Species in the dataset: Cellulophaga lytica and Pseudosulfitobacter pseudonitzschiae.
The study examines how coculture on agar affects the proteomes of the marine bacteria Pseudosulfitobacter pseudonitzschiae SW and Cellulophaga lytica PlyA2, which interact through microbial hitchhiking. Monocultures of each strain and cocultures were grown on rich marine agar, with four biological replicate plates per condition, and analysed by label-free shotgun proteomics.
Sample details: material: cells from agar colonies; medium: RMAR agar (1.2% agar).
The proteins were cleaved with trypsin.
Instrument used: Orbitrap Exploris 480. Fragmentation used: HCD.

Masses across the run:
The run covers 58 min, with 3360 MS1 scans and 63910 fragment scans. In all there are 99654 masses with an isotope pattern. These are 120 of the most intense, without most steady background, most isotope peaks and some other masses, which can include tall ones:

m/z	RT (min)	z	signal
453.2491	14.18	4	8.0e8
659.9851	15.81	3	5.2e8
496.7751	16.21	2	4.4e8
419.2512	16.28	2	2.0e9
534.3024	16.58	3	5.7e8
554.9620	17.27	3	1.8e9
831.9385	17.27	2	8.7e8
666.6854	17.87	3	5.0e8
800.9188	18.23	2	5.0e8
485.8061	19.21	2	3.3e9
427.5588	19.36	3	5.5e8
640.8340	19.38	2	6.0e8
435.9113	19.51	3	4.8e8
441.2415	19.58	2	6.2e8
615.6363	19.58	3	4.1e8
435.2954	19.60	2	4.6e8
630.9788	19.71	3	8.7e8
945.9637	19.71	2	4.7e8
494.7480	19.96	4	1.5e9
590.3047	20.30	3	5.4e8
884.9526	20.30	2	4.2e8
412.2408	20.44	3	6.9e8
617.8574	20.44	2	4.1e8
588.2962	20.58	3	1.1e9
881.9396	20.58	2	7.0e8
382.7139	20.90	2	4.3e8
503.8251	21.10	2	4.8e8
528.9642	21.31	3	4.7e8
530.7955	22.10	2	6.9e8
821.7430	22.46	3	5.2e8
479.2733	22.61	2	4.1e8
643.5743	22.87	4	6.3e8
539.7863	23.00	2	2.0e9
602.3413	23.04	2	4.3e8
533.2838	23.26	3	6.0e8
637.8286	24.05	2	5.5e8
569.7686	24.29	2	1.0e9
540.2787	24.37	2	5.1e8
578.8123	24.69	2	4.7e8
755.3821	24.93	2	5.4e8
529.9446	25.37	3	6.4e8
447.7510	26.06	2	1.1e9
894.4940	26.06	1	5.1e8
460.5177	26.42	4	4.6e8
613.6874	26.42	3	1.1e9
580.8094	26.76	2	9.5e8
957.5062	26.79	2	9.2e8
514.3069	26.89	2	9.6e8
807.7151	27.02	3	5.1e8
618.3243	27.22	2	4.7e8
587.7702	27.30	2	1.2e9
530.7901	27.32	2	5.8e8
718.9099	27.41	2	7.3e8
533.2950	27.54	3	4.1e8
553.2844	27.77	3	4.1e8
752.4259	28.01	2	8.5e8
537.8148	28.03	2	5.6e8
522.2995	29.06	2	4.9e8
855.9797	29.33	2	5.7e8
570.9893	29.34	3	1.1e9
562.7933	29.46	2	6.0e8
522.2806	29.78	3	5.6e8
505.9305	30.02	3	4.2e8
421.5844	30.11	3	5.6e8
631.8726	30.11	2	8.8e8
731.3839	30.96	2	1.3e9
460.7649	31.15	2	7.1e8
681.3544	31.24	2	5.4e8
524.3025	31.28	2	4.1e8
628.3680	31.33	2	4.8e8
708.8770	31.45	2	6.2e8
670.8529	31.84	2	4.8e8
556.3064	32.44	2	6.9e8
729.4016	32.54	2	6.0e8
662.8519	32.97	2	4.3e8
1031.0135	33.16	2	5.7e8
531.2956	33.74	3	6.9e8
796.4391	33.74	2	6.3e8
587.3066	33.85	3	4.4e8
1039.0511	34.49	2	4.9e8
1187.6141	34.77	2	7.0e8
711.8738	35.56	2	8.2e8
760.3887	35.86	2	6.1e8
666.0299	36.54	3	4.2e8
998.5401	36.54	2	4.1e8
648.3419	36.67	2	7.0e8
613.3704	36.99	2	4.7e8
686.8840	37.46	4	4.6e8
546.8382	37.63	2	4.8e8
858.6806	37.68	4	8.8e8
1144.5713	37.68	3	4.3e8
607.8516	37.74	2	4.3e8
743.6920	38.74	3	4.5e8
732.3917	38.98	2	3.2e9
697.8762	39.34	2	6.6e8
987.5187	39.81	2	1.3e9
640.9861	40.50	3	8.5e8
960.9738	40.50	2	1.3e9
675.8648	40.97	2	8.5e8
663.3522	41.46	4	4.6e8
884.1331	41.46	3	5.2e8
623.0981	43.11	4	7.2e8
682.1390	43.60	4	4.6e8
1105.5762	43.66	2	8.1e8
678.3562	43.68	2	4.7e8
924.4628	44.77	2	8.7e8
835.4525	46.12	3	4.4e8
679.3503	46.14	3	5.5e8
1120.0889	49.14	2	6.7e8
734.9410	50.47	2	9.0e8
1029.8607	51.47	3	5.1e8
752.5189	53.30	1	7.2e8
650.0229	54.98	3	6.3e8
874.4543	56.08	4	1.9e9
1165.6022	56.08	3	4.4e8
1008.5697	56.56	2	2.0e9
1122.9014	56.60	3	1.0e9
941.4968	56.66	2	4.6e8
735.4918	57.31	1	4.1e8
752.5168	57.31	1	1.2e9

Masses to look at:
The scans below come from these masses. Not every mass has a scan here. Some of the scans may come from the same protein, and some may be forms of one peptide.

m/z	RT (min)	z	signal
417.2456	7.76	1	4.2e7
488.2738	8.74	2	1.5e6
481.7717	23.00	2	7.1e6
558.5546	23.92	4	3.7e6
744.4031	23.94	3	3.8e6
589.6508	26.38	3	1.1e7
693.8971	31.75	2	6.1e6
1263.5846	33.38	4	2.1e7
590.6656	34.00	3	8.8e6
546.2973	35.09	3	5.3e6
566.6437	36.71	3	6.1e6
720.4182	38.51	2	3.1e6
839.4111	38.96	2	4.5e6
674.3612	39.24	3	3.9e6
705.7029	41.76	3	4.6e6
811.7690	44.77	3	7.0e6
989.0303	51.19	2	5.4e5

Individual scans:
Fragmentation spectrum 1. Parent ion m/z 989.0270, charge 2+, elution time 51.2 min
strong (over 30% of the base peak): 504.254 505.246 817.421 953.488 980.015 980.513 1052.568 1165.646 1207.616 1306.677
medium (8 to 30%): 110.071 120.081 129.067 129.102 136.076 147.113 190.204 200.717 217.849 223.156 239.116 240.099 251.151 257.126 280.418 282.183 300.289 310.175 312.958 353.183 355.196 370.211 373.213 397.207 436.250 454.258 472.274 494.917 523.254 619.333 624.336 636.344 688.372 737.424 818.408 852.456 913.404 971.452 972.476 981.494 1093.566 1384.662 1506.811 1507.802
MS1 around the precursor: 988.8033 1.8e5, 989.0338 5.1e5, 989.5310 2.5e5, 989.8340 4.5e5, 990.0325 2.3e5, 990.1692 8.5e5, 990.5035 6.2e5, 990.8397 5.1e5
Ion assignments: nothing assigned
Interpretation: no reliable match
Seems to contain ions of: VTVTAPETGGIDQDLSSMLVTDLNLSYK (3+), giving y1 147.113, y2 310.175, y3 397.207, b5 472.274, y5 624.336, y6 737.424, y8 953.488, y9 1052.568, y10 1165.646, b14 1384.662

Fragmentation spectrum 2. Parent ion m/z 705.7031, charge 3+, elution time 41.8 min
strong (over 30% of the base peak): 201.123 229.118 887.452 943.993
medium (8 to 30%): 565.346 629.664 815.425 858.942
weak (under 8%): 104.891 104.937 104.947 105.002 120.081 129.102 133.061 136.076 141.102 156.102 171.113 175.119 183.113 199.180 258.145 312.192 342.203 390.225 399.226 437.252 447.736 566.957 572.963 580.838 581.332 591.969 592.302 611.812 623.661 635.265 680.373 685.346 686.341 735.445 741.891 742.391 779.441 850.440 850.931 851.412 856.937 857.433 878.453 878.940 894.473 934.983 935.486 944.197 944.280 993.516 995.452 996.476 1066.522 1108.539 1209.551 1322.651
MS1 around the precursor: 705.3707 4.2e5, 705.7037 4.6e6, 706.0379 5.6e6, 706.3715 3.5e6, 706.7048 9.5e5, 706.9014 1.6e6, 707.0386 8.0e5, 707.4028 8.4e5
Ion assignments:
m/z 175.119: y1 +R
m/z 437.252: y3 +YV
m/z 565.346: y4 +K
m/z 680.373: y5 +D
m/z 779.441: y6 +V
m/z 390.225: y6^2+
m/z 894.473: y7 +D
m/z 447.736: y7^2+
m/z 1066.522: y9 +GD
m/z 611.812: y10^2+ +R
m/z 685.346: y11^2+ +F
m/z 741.891: y12^2+ +L
m/z 815.425: y13^2+ +F
m/z 858.942: y14^2+ +S
m/z 887.452: y15^2+ +G
m/z 591.969: y15^3+
m/z 943.993: y16^2+ +L
m/z 629.664: y16^3+
m/z 229.118: b2 +DI
m/z 342.203: b3 +L
m/z 399.226: b4 +G
m/z 878.453: y15-H2O^2+
m/z 878.940: y15-NH3^2+
m/z 934.983: y16-H2O^2+
m/z 935.486: y16-NH3^2+
m/z 201.123: a2
m/z 171.113: int LG
m/z 258.145: int LGS
m/z 120.081: F immonium
m/z 136.076: Y immonium
m/z 592.302: y15^3+ isotope
m/z 742.391: y12^2+ isotope
Interpretation: DILGSFLFRGDDVDKYVR (prob. 99%)
Protein: Probable ATP-binding protein YbiT (Celly_0753, F0RCA8)

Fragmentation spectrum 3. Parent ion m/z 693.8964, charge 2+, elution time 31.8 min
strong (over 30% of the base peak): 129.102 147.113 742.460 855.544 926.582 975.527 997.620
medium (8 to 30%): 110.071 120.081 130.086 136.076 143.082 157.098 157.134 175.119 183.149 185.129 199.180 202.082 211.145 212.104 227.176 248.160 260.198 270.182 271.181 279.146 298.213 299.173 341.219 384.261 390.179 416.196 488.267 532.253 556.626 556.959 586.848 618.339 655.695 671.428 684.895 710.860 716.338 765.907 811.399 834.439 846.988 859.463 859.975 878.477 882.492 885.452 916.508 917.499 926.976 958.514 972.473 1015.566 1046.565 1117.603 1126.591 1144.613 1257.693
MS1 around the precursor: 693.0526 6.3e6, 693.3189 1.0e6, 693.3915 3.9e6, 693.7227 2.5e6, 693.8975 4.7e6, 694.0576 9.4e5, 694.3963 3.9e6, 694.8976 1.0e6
Ion assignments:
m/z 147.113: y1 +K
m/z 260.198: y2 +I
m/z 916.508: y8
m/z 1015.566: y9 +V
m/z 1144.613: y10 +E
m/z 1257.693: y11 +L
m/z 1126.591: b10
m/z 129.102: y1-H2O
m/z 130.086: y1-NH3
m/z 684.895: p-NH3^2+
Interpretation: KLEVDIIDEAIK with an M+1 precursor (prob. 80%)
Protein: Peptidyl-prolyl cis-trans isomerase (Celly_0469, F0R9I2), if the peptide is right

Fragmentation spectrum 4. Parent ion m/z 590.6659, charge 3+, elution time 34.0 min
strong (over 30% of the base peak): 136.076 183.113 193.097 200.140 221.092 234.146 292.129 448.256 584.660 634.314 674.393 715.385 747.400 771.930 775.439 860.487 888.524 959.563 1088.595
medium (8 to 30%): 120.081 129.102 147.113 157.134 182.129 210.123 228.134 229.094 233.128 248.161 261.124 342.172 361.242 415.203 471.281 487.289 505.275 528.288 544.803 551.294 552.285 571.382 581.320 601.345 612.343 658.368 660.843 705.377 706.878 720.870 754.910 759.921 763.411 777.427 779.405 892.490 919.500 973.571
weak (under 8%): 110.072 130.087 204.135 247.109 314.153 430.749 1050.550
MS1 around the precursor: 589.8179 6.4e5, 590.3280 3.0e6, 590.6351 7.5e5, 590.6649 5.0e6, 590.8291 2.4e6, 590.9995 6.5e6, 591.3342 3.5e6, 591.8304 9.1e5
Ion assignments:
m/z 147.113: y1 +K
m/z 234.146: y2 +S
m/z 505.275: y4 +RD
m/z 634.314: y5 +E
m/z 747.400: y6 +I
m/z 860.487: y7 +L
m/z 430.749: y7^2+
m/z 973.571: y8 +L
m/z 487.289: y8^2+
m/z 1088.595: y9 +D
m/z 544.803: y9^2+
m/z 601.345: y10^2+ +I
m/z 658.368: y11^2+ +N
m/z 715.385: y12^2+ +N
m/z 771.930: y13^2+ +L
m/z 228.134: b2 +QV
m/z 129.102: y1-H2O
m/z 130.087: y1-NH3
m/z 706.878: y12-NH3^2+
m/z 763.411: y13-NH3^2+
m/z 210.123: b2-H2O
m/z 551.294: b5-H2O
m/z 552.285: b5-NH3
m/z 779.405: b7-H2O
m/z 892.490: b8-H2O
m/z 759.921: b13-H2O^2+
m/z 200.140: a2
m/z 584.660: p-H2O^3+
Interpretation: QVLNNIDLLIERDSK (prob. 99%)
Protein: Probable ATP-binding protein YbiT (Celly_0753, F0RCA8)

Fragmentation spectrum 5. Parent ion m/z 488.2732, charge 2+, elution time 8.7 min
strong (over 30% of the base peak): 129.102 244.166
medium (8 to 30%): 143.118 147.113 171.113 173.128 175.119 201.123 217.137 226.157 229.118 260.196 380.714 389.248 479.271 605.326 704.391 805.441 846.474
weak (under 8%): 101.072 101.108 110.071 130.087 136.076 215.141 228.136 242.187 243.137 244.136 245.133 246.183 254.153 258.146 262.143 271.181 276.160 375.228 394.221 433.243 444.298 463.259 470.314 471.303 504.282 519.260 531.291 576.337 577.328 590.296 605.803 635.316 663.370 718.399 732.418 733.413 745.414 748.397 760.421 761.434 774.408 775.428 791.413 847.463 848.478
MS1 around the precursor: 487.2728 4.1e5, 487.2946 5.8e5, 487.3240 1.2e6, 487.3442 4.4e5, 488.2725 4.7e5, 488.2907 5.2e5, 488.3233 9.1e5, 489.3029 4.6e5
Ion assignments:
m/z 147.113: y1 +K
m/z 262.143: y2 +D
m/z 704.391: y6
m/z 775.428: y7 +A
m/z 201.123: b2 +TV
m/z 129.102: y1-H2O
m/z 130.087: y1-NH3
m/z 244.136: y2-H2O
m/z 254.153: b3-H2O
m/z 173.128: a2
m/z 244.166: a3
m/z 479.271: p-H2O^2+
m/z 101.108: K immonium
Interpretation: TVAEIVTDK (prob. 45%)
Protein: Elongation factor Ts (tsf, A0A221JZZ8, Pseudosulfitobacter pseudonitzschiae), if the peptide is right

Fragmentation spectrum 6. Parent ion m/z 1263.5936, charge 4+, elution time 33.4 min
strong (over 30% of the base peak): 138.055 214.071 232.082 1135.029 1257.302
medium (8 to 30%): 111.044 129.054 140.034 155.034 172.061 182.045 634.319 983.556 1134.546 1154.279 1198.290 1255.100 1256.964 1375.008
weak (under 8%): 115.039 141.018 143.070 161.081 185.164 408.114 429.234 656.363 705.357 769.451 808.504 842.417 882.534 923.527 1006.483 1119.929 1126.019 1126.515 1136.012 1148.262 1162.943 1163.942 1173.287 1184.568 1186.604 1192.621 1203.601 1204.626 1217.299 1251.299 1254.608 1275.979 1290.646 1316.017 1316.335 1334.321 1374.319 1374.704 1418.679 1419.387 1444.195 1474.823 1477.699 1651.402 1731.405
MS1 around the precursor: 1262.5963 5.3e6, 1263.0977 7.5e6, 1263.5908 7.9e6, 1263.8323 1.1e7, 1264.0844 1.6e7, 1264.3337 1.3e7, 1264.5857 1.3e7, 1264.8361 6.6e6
Ion assignments: nothing assigned
Interpretation: unassigned

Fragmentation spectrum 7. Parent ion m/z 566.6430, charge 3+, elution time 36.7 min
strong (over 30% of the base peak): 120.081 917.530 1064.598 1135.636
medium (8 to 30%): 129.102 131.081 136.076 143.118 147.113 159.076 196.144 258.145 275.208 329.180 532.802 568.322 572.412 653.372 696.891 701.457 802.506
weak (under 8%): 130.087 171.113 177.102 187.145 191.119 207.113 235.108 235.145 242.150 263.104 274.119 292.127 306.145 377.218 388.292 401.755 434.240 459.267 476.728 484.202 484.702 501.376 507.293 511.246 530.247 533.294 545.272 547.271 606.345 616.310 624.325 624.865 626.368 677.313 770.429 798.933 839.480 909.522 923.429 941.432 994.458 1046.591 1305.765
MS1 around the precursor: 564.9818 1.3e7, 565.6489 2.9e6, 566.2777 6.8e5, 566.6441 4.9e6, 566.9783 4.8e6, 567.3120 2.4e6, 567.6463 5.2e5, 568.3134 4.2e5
Ion assignments:
m/z 147.113: y1 +K
m/z 275.208: y2 +K
m/z 388.292: y3 +I
m/z 501.376: y4 +L
m/z 572.412: y5 +A
m/z 701.457: y6 +E
m/z 802.506: y7 +T
m/z 401.755: y7^2+
m/z 917.530: y8 +D
m/z 459.267: y8^2+
m/z 1064.598: y9 +F
m/z 532.802: y9^2+
m/z 1135.636: y10 +A
m/z 568.322: y10^2+
m/z 624.865: y11^2+ +L
m/z 653.372: y12^2+ +G
m/z 696.891: y13^2+ +S
m/z 770.429: y14^2+ +F
m/z 798.933: y15^2+ +G
m/z 159.076: b2 +TG
m/z 306.145: b3 +F
m/z 129.102: y1-H2O
m/z 130.087: y1-NH3
m/z 1046.591: y9-H2O
m/z 545.272: b6-H2O
m/z 616.310: b7-H2O
m/z 131.081: a2
m/z 143.118: int GL-CO
m/z 171.113: int GL
m/z 207.113: int FS-CO
m/z 235.108: int FS
m/z 242.150: int GLA
m/z 258.145: int SGL
m/z 263.104: int FD
m/z 274.119: int GFS-H2O
m/z 292.127: int GFS
m/z 329.180: int SGLA
m/z 120.081: F immonium
Interpretation: TGFSGLAFDTEALIKK (prob. 99%)
Protein: HopJ type III effector protein (Celly_1189, F0RG51)

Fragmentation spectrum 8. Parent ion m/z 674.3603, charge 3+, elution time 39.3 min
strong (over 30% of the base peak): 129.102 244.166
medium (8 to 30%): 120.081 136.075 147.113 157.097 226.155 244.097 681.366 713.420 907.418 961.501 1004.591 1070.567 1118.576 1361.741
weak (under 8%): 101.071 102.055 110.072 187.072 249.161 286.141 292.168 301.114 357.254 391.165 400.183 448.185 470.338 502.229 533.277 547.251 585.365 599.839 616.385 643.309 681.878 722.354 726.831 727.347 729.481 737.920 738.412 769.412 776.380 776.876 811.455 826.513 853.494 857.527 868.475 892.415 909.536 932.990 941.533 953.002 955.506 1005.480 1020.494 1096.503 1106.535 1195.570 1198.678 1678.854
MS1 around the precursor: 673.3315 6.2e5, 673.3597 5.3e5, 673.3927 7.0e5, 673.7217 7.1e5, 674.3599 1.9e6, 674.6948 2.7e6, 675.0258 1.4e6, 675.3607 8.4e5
Ion assignments:
m/z 147.113: y1 +K
m/z 244.166: y2 +P
m/z 357.254: y3 +I
m/z 470.338: y4 +L
m/z 585.365: y5 +D
m/z 713.420: y6 +Q
m/z 826.513: y7 +I
m/z 941.533: y8 +D
m/z 1070.567: y9 +E
m/z 1198.678: y10 +K
m/z 599.839: y10^2+
m/z 1361.741: y11 +Y
m/z 681.366: y11^2+
m/z 737.920: y12^2+ +L
m/z 811.455: y13^2+ +F
m/z 868.475: y14^2+ +N
m/z 932.990: y15^2+ +E
m/z 961.501: y16^2+ +G
m/z 157.097: b2 +VG
m/z 286.141: b3 +E
m/z 400.183: b4 +N
m/z 547.251: b5 +F
m/z 1195.570: b10
m/z 776.380: b13^2+ +IQD
m/z 226.155: y2-H2O
m/z 953.002: y16-NH3^2+
m/z 643.309: b6-NH3
m/z 129.102: a2
m/z 187.072: int GE
m/z 292.168: int YK
m/z 301.114: int GEN
m/z 391.165: int ENF
m/z 448.185: int GENF
m/z 101.071: Q immonium
m/z 102.055: E immonium
m/z 120.081: F immonium
m/z 136.075: Y immonium
m/z 776.876: b13^2+ isotope
Interpretation: VGENFLYKEDIQDLIPK (prob. 99%)
Protein: Peptidyl-prolyl cis-trans isomerase (Celly_0469, F0R9I2)

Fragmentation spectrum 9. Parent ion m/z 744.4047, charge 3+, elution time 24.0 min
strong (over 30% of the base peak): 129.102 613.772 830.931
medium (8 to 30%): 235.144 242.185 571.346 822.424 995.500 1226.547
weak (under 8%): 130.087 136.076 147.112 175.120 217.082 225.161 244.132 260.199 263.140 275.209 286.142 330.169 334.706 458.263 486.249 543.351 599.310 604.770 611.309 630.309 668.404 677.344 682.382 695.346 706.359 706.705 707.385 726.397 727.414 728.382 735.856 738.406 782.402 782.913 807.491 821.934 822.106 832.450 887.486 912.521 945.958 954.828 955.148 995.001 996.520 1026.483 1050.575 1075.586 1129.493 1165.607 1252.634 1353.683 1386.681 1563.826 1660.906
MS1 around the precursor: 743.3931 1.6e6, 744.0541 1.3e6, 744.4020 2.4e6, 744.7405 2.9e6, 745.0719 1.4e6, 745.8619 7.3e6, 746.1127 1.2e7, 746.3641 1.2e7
Ion assignments:
m/z 147.112: y1 +K
m/z 275.209: y2 +K
m/z 807.491: y6
m/z 1050.575: y8 +NE
m/z 1165.607: y9 +D
m/z 1252.634: y10 +S
m/z 1353.683: y11 +T
m/z 677.344: y11^2+
m/z 1563.826: y13 +PL
m/z 782.402: y13^2+
m/z 830.931: y14^2+ +P
m/z 887.486: y15^2+ +I
m/z 995.500: y17^2+ +SE
m/z 242.185: b2 +LK
m/z 458.263: b4 +SE
m/z 571.346: b5 +I
m/z 668.404: b6 +P
m/z 334.706: b6^2+
m/z 129.102: y1-H2O
m/z 130.087: y1-NH3
m/z 821.934: y14-H2O^2+
m/z 822.424: y14-NH3^2+
m/z 225.161: b2-NH3
m/z 738.406: p-H2O^3+
m/z 217.082: int SE
m/z 330.169: int SEI
m/z 611.309: int PPLTSD
m/z 136.076: Y immonium
Interpretation: LKSEIPPLTSDNEQQYLKK (prob. 99%)
Protein: Peptidyl-prolyl cis-trans isomerase (Celly_0469, F0R9I2)

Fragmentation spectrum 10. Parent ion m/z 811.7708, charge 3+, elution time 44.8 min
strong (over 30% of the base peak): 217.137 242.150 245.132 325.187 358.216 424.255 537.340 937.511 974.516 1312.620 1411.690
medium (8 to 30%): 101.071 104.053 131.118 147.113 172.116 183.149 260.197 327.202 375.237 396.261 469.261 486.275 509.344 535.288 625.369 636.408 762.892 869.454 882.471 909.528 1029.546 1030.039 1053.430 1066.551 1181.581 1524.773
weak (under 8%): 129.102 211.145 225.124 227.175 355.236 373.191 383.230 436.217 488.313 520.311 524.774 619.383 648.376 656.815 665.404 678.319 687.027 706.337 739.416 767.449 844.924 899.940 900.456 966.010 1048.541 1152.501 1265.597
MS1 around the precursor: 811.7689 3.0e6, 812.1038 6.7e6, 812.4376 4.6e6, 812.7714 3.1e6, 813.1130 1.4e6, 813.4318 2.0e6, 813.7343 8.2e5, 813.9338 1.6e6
Ion assignments:
m/z 147.113: y1 +K
m/z 260.197: y2 +I
m/z 488.313: y4 +LD
m/z 625.369: y5 +H
m/z 739.416: y6 +N
m/z 937.511: y8 +PT
m/z 469.261: y8^2+
m/z 1066.551: y9 +E
m/z 1181.581: y10 +D
m/z 1312.620: y11 +M
m/z 656.815: y11^2+
m/z 1411.690: y12 +V
m/z 1524.773: y13 +L
m/z 762.892: y13^2+
m/z 869.454: y15^2+ +NV
m/z 974.516: y17^2+ +PL
m/z 245.132: b2 +ML
m/z 358.216: b3 +L
m/z 486.275: b4 +Q
m/z 909.528: b8
m/z 1030.039: b18^2+
m/z 129.102: y1-H2O
m/z 1048.541: y9-H2O
m/z 524.774: y9-H2O^2+
m/z 966.010: y17-NH3^2+
m/z 1029.546: y18-H2O^2+
m/z 217.137: a2
m/z 183.149: int PL-CO
m/z 211.145: int PL
m/z 227.175: int LL
m/z 242.150: int LQ
m/z 325.187: int PLN
m/z 327.202: int LNV
m/z 355.236: int LLQ
m/z 424.255: int PLNV
m/z 537.340: int PLNVL
m/z 636.408: int PLNVLV
m/z 678.319: int PTNHLD
m/z 101.071: Q immonium
m/z 104.053: M immonium
Interpretation: MLLQPLNVLVMDEPTNHLDIK (prob. 99%)
Protein: Probable ATP-binding protein YbiT (Celly_0753, F0RCA8)

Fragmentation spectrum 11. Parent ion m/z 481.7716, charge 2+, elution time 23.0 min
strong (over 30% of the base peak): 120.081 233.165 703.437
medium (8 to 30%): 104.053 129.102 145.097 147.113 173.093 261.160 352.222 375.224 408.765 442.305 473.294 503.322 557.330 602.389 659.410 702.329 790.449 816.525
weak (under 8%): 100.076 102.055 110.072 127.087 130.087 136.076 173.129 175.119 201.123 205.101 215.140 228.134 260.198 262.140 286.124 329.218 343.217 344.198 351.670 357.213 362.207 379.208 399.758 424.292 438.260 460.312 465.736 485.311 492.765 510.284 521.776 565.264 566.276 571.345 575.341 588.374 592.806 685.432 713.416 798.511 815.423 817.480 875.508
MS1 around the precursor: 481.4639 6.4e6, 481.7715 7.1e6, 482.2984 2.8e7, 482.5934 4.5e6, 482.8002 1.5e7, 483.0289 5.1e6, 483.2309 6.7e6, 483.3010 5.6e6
Ion assignments:
m/z 147.113: y1 +K
m/z 260.198: y2 +I
m/z 460.312: y4 +SL
m/z 588.374: y5 +Q
m/z 659.410: y6 +A
m/z 790.449: y7 +M
m/z 173.093: b2 +AT
m/z 129.102: y1-H2O
m/z 130.087: y1-NH3
m/z 442.305: y4-H2O
m/z 571.345: y5-NH3
m/z 286.124: b3-H2O
m/z 145.097: a2
m/z 104.053: M immonium
Interpretation: ATMAQSLIK (prob. 99%)
Protein: Probable ATP-binding protein YbiT (Celly_0753, F0RCA8)
Probably co-isolated: FLTVKLDK (2+), giving b2 261.160, y2 262.140, b3 362.207, y3 375.224, y4 503.322, y5 602.389, y6 703.437, y7 816.525, b7 817.480

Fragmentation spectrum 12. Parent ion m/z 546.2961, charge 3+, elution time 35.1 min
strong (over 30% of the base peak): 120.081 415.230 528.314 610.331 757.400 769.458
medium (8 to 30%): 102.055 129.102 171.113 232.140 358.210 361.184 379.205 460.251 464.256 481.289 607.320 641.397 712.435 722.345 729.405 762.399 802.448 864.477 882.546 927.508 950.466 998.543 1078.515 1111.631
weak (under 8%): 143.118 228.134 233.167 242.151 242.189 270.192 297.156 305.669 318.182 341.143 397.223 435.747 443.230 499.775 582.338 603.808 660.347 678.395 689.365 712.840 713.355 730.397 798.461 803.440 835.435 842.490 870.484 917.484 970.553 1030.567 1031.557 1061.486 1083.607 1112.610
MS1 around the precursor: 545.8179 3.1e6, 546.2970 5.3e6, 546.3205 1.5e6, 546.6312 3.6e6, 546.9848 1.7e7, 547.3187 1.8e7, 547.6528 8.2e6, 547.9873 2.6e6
Ion assignments:
m/z 232.140: y2 +GR
m/z 361.184: y3 +E
m/z 460.251: y4 +V
m/z 607.320: y5 +F
m/z 722.345: y6 +D
m/z 835.435: y7 +I
m/z 950.466: y8 +D
m/z 1078.515: y9 +Q
m/z 603.808: y10^2+ +K
m/z 660.347: y11^2+ +L
m/z 762.399: y13^2+ +GF
m/z 171.113: b2 +IG
m/z 318.182: b3 +F
m/z 802.448: b7
m/z 1030.567: b9 +ID
m/z 443.230: y4-NH3
m/z 1061.486: y9-NH3
m/z 143.118: a2
m/z 102.055: E immonium
m/z 120.081: F immonium
Interpretation: IGFLKQDIDFVEGR (prob. 99%)
Protein: Probable ATP-binding protein YbiT (Celly_0753, F0RCA8)
Probably co-isolated: RIPNEFIGALIGPGGK (3+), giving b2 270.192, y4 358.210, y5 415.230, b4 481.289, y6 528.314, b5 610.331, y7 641.397, y8 712.435, b6 757.400, y9 769.458, b7 870.484, y10 882.546, b8 927.508, b9 998.543, b10 1111.631

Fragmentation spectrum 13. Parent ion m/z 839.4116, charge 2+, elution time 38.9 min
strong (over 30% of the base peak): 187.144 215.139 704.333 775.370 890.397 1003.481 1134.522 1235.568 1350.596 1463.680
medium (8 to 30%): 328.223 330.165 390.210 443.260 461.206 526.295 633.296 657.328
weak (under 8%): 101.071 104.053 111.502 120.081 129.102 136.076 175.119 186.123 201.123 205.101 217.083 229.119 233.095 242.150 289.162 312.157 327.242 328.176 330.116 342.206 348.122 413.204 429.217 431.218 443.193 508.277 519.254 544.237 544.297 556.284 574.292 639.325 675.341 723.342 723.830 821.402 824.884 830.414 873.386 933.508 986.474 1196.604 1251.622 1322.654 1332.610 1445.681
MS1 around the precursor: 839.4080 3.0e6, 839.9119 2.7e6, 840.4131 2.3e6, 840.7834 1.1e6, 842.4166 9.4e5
Ion assignments:
m/z 175.119: y1 +R
m/z 289.162: y2 +N
m/z 390.210: y3 +T
m/z 519.254: y4 +E
m/z 633.296: y5 +N
m/z 704.333: y6 +A
m/z 775.370: y7 +A
m/z 890.397: y8 +D
m/z 1003.481: y9 +I
m/z 1134.522: y10 +M
m/z 1235.568: y11 +T
m/z 1350.596: y12 +D
m/z 1463.680: y13 +L
m/z 215.139: b2 +TI
m/z 328.223: b3 +L
m/z 544.297: b5 +DT
m/z 675.341: b6 +M
m/z 1445.681: y13-H2O
m/z 723.342: y13-H2O^2+
m/z 723.830: y13-NH3^2+
m/z 657.328: b6-H2O
m/z 187.144: a2
m/z 201.123: int LD-CO
m/z 205.101: int TM-CO
m/z 217.083: int DT
m/z 229.119: int LD
m/z 233.095: int TM
m/z 312.157: int LDT-H2O
m/z 330.165: int LDT
m/z 348.122: int DTM
m/z 461.206: int LDTM
m/z 104.053: M immonium
Interpretation: TILDTMIDAANETNR (prob. 99%)
Protein: Probable ATP-binding protein YbiT (Celly_0753, F0RCA8)

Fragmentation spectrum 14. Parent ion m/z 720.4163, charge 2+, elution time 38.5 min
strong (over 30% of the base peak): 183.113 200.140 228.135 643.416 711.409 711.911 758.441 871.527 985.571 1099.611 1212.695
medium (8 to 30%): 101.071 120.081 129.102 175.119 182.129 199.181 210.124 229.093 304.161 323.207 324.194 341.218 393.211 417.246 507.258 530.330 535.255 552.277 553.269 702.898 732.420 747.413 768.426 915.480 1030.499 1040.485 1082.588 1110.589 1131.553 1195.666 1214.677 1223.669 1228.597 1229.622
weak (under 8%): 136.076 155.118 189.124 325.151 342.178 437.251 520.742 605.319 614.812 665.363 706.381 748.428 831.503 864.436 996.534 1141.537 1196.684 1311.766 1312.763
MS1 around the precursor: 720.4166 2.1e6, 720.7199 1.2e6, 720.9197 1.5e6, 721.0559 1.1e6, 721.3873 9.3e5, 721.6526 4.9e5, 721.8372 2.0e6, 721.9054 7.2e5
Compared with scan 4, this peptide measures about 330.16 Da lighter. Shared peaks include that scan's b2. Moved by the same mass: that scan's y4 to 175.119 (y1 here), y5 to 304.161 (y2 here), y6 to 417.246 (y3 here), y7 to 530.330 (y4 here), y8 to 643.416 (y5 here).
Ion assignments:
m/z 175.119: y1 +R
m/z 304.161: y2 +E
m/z 417.246: y3 +I
m/z 530.330: y4 +L
m/z 643.416: y5 +L
m/z 758.441: y6 +D
m/z 871.527: y7 +I
m/z 985.571: y8 +N
m/z 1099.611: y9 +N
m/z 1212.695: y10 +L
m/z 1311.766: y11 +V
m/z 228.135: b2 +QV
m/z 341.218: b3 +L
m/z 1082.588: y9-NH3
m/z 1195.666: y10-NH3
m/z 210.124: b2-H2O
m/z 323.207: b3-H2O
m/z 324.194: b3-NH3
m/z 437.251: b4-H2O
m/z 552.277: b5-NH3
m/z 665.363: b6-NH3
m/z 101.071: a1
m/z 200.140: a2
m/z 711.409: p-H2O^2+
m/z 229.093: int NN
m/z 342.178: int LNN
m/z 711.911: p-H2O^2+ isotope
m/z 1312.763: y11 isotope
Interpretation: QVLNNIDLLIER (prob. 99%)
Protein: Probable ATP-binding protein YbiT (Celly_0753, F0RCA8)
Probably co-isolated: LIKETFVTPTDYRYPFLG (3+), giving y2 189.124, b7 831.503, y8 1030.499, y9 1131.553, y10 1228.597

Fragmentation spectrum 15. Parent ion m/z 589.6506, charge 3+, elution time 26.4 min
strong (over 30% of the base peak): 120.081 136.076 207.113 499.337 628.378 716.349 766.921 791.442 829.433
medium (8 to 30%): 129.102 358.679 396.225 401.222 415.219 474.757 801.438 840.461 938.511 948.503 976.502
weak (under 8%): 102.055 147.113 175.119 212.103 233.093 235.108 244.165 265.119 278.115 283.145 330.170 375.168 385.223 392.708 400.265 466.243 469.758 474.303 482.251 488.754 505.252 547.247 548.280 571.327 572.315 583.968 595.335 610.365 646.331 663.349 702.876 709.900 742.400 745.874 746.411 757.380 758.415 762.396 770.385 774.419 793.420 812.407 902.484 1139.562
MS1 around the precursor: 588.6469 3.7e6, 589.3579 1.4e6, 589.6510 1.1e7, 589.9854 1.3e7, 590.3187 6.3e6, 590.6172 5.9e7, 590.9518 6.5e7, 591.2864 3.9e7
Ion assignments: nothing assigned
Interpretation: unknown

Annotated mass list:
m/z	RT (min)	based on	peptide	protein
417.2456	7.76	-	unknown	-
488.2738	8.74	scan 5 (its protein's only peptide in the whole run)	TVAEIVTDK (only a guess)	tsf, if the peptide is right (rests on one peptide)
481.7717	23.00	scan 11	ATMAQSLIK	Probable ATP-binding protein YbiT (F0RCA8)
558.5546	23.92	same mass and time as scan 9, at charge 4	LKSEIPPLTSDNEQQYLKK	Peptidyl-prolyl cis-trans isomerase (F0R9I2)
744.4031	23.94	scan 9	LKSEIPPLTSDNEQQYLKK	Peptidyl-prolyl cis-trans isomerase (F0R9I2)
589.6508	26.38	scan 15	unknown	-
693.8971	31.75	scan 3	KLEVDIIDEAIK with an M+1 precursor (uncertain)	Peptidyl-prolyl cis-trans isomerase (F0R9I2), if the peptide is right
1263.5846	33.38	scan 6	unknown	-
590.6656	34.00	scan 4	QVLNNIDLLIERDSK	Probable ATP-binding protein YbiT (F0RCA8)
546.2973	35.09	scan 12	IGFLKQDIDFVEGR	Probable ATP-binding protein YbiT (F0RCA8)
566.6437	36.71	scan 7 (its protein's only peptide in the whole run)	TGFSGLAFDTEALIKK	HopJ type III effector protein (F0RG51) (rests on one peptide)
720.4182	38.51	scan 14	QVLNNIDLLIER	Probable ATP-binding protein YbiT (F0RCA8)
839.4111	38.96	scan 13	TILDTMIDAANETNR	Probable ATP-binding protein YbiT (F0RCA8)
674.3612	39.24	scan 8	VGENFLYKEDIQDLIPK	Peptidyl-prolyl cis-trans isomerase (F0R9I2)
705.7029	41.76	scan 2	DILGSFLFRGDDVDKYVR	Probable ATP-binding protein YbiT (F0RCA8)
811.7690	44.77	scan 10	MLLQPLNVLVMDEPTNHLDIK	Probable ATP-binding protein YbiT (F0RCA8)
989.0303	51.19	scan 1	unknown	-

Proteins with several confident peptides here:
- Scans 2, 4, 10, 11, 12, 13 and 14: 7 peptides of Probable ATP-binding protein YbiT (Celly_0753, F0RCA8). These scans cover residues 66-79, 287-295, 341-355, 407-421, 426-443 and 458-478 of its 636 residues.
- Scans 8 and 9: 2 peptides of Peptidyl-prolyl cis-trans isomerase (Celly_0469, F0R9I2). These scans cover residues 43-59 and 206-224 of its 297 residues. Scan 3 may belong here too.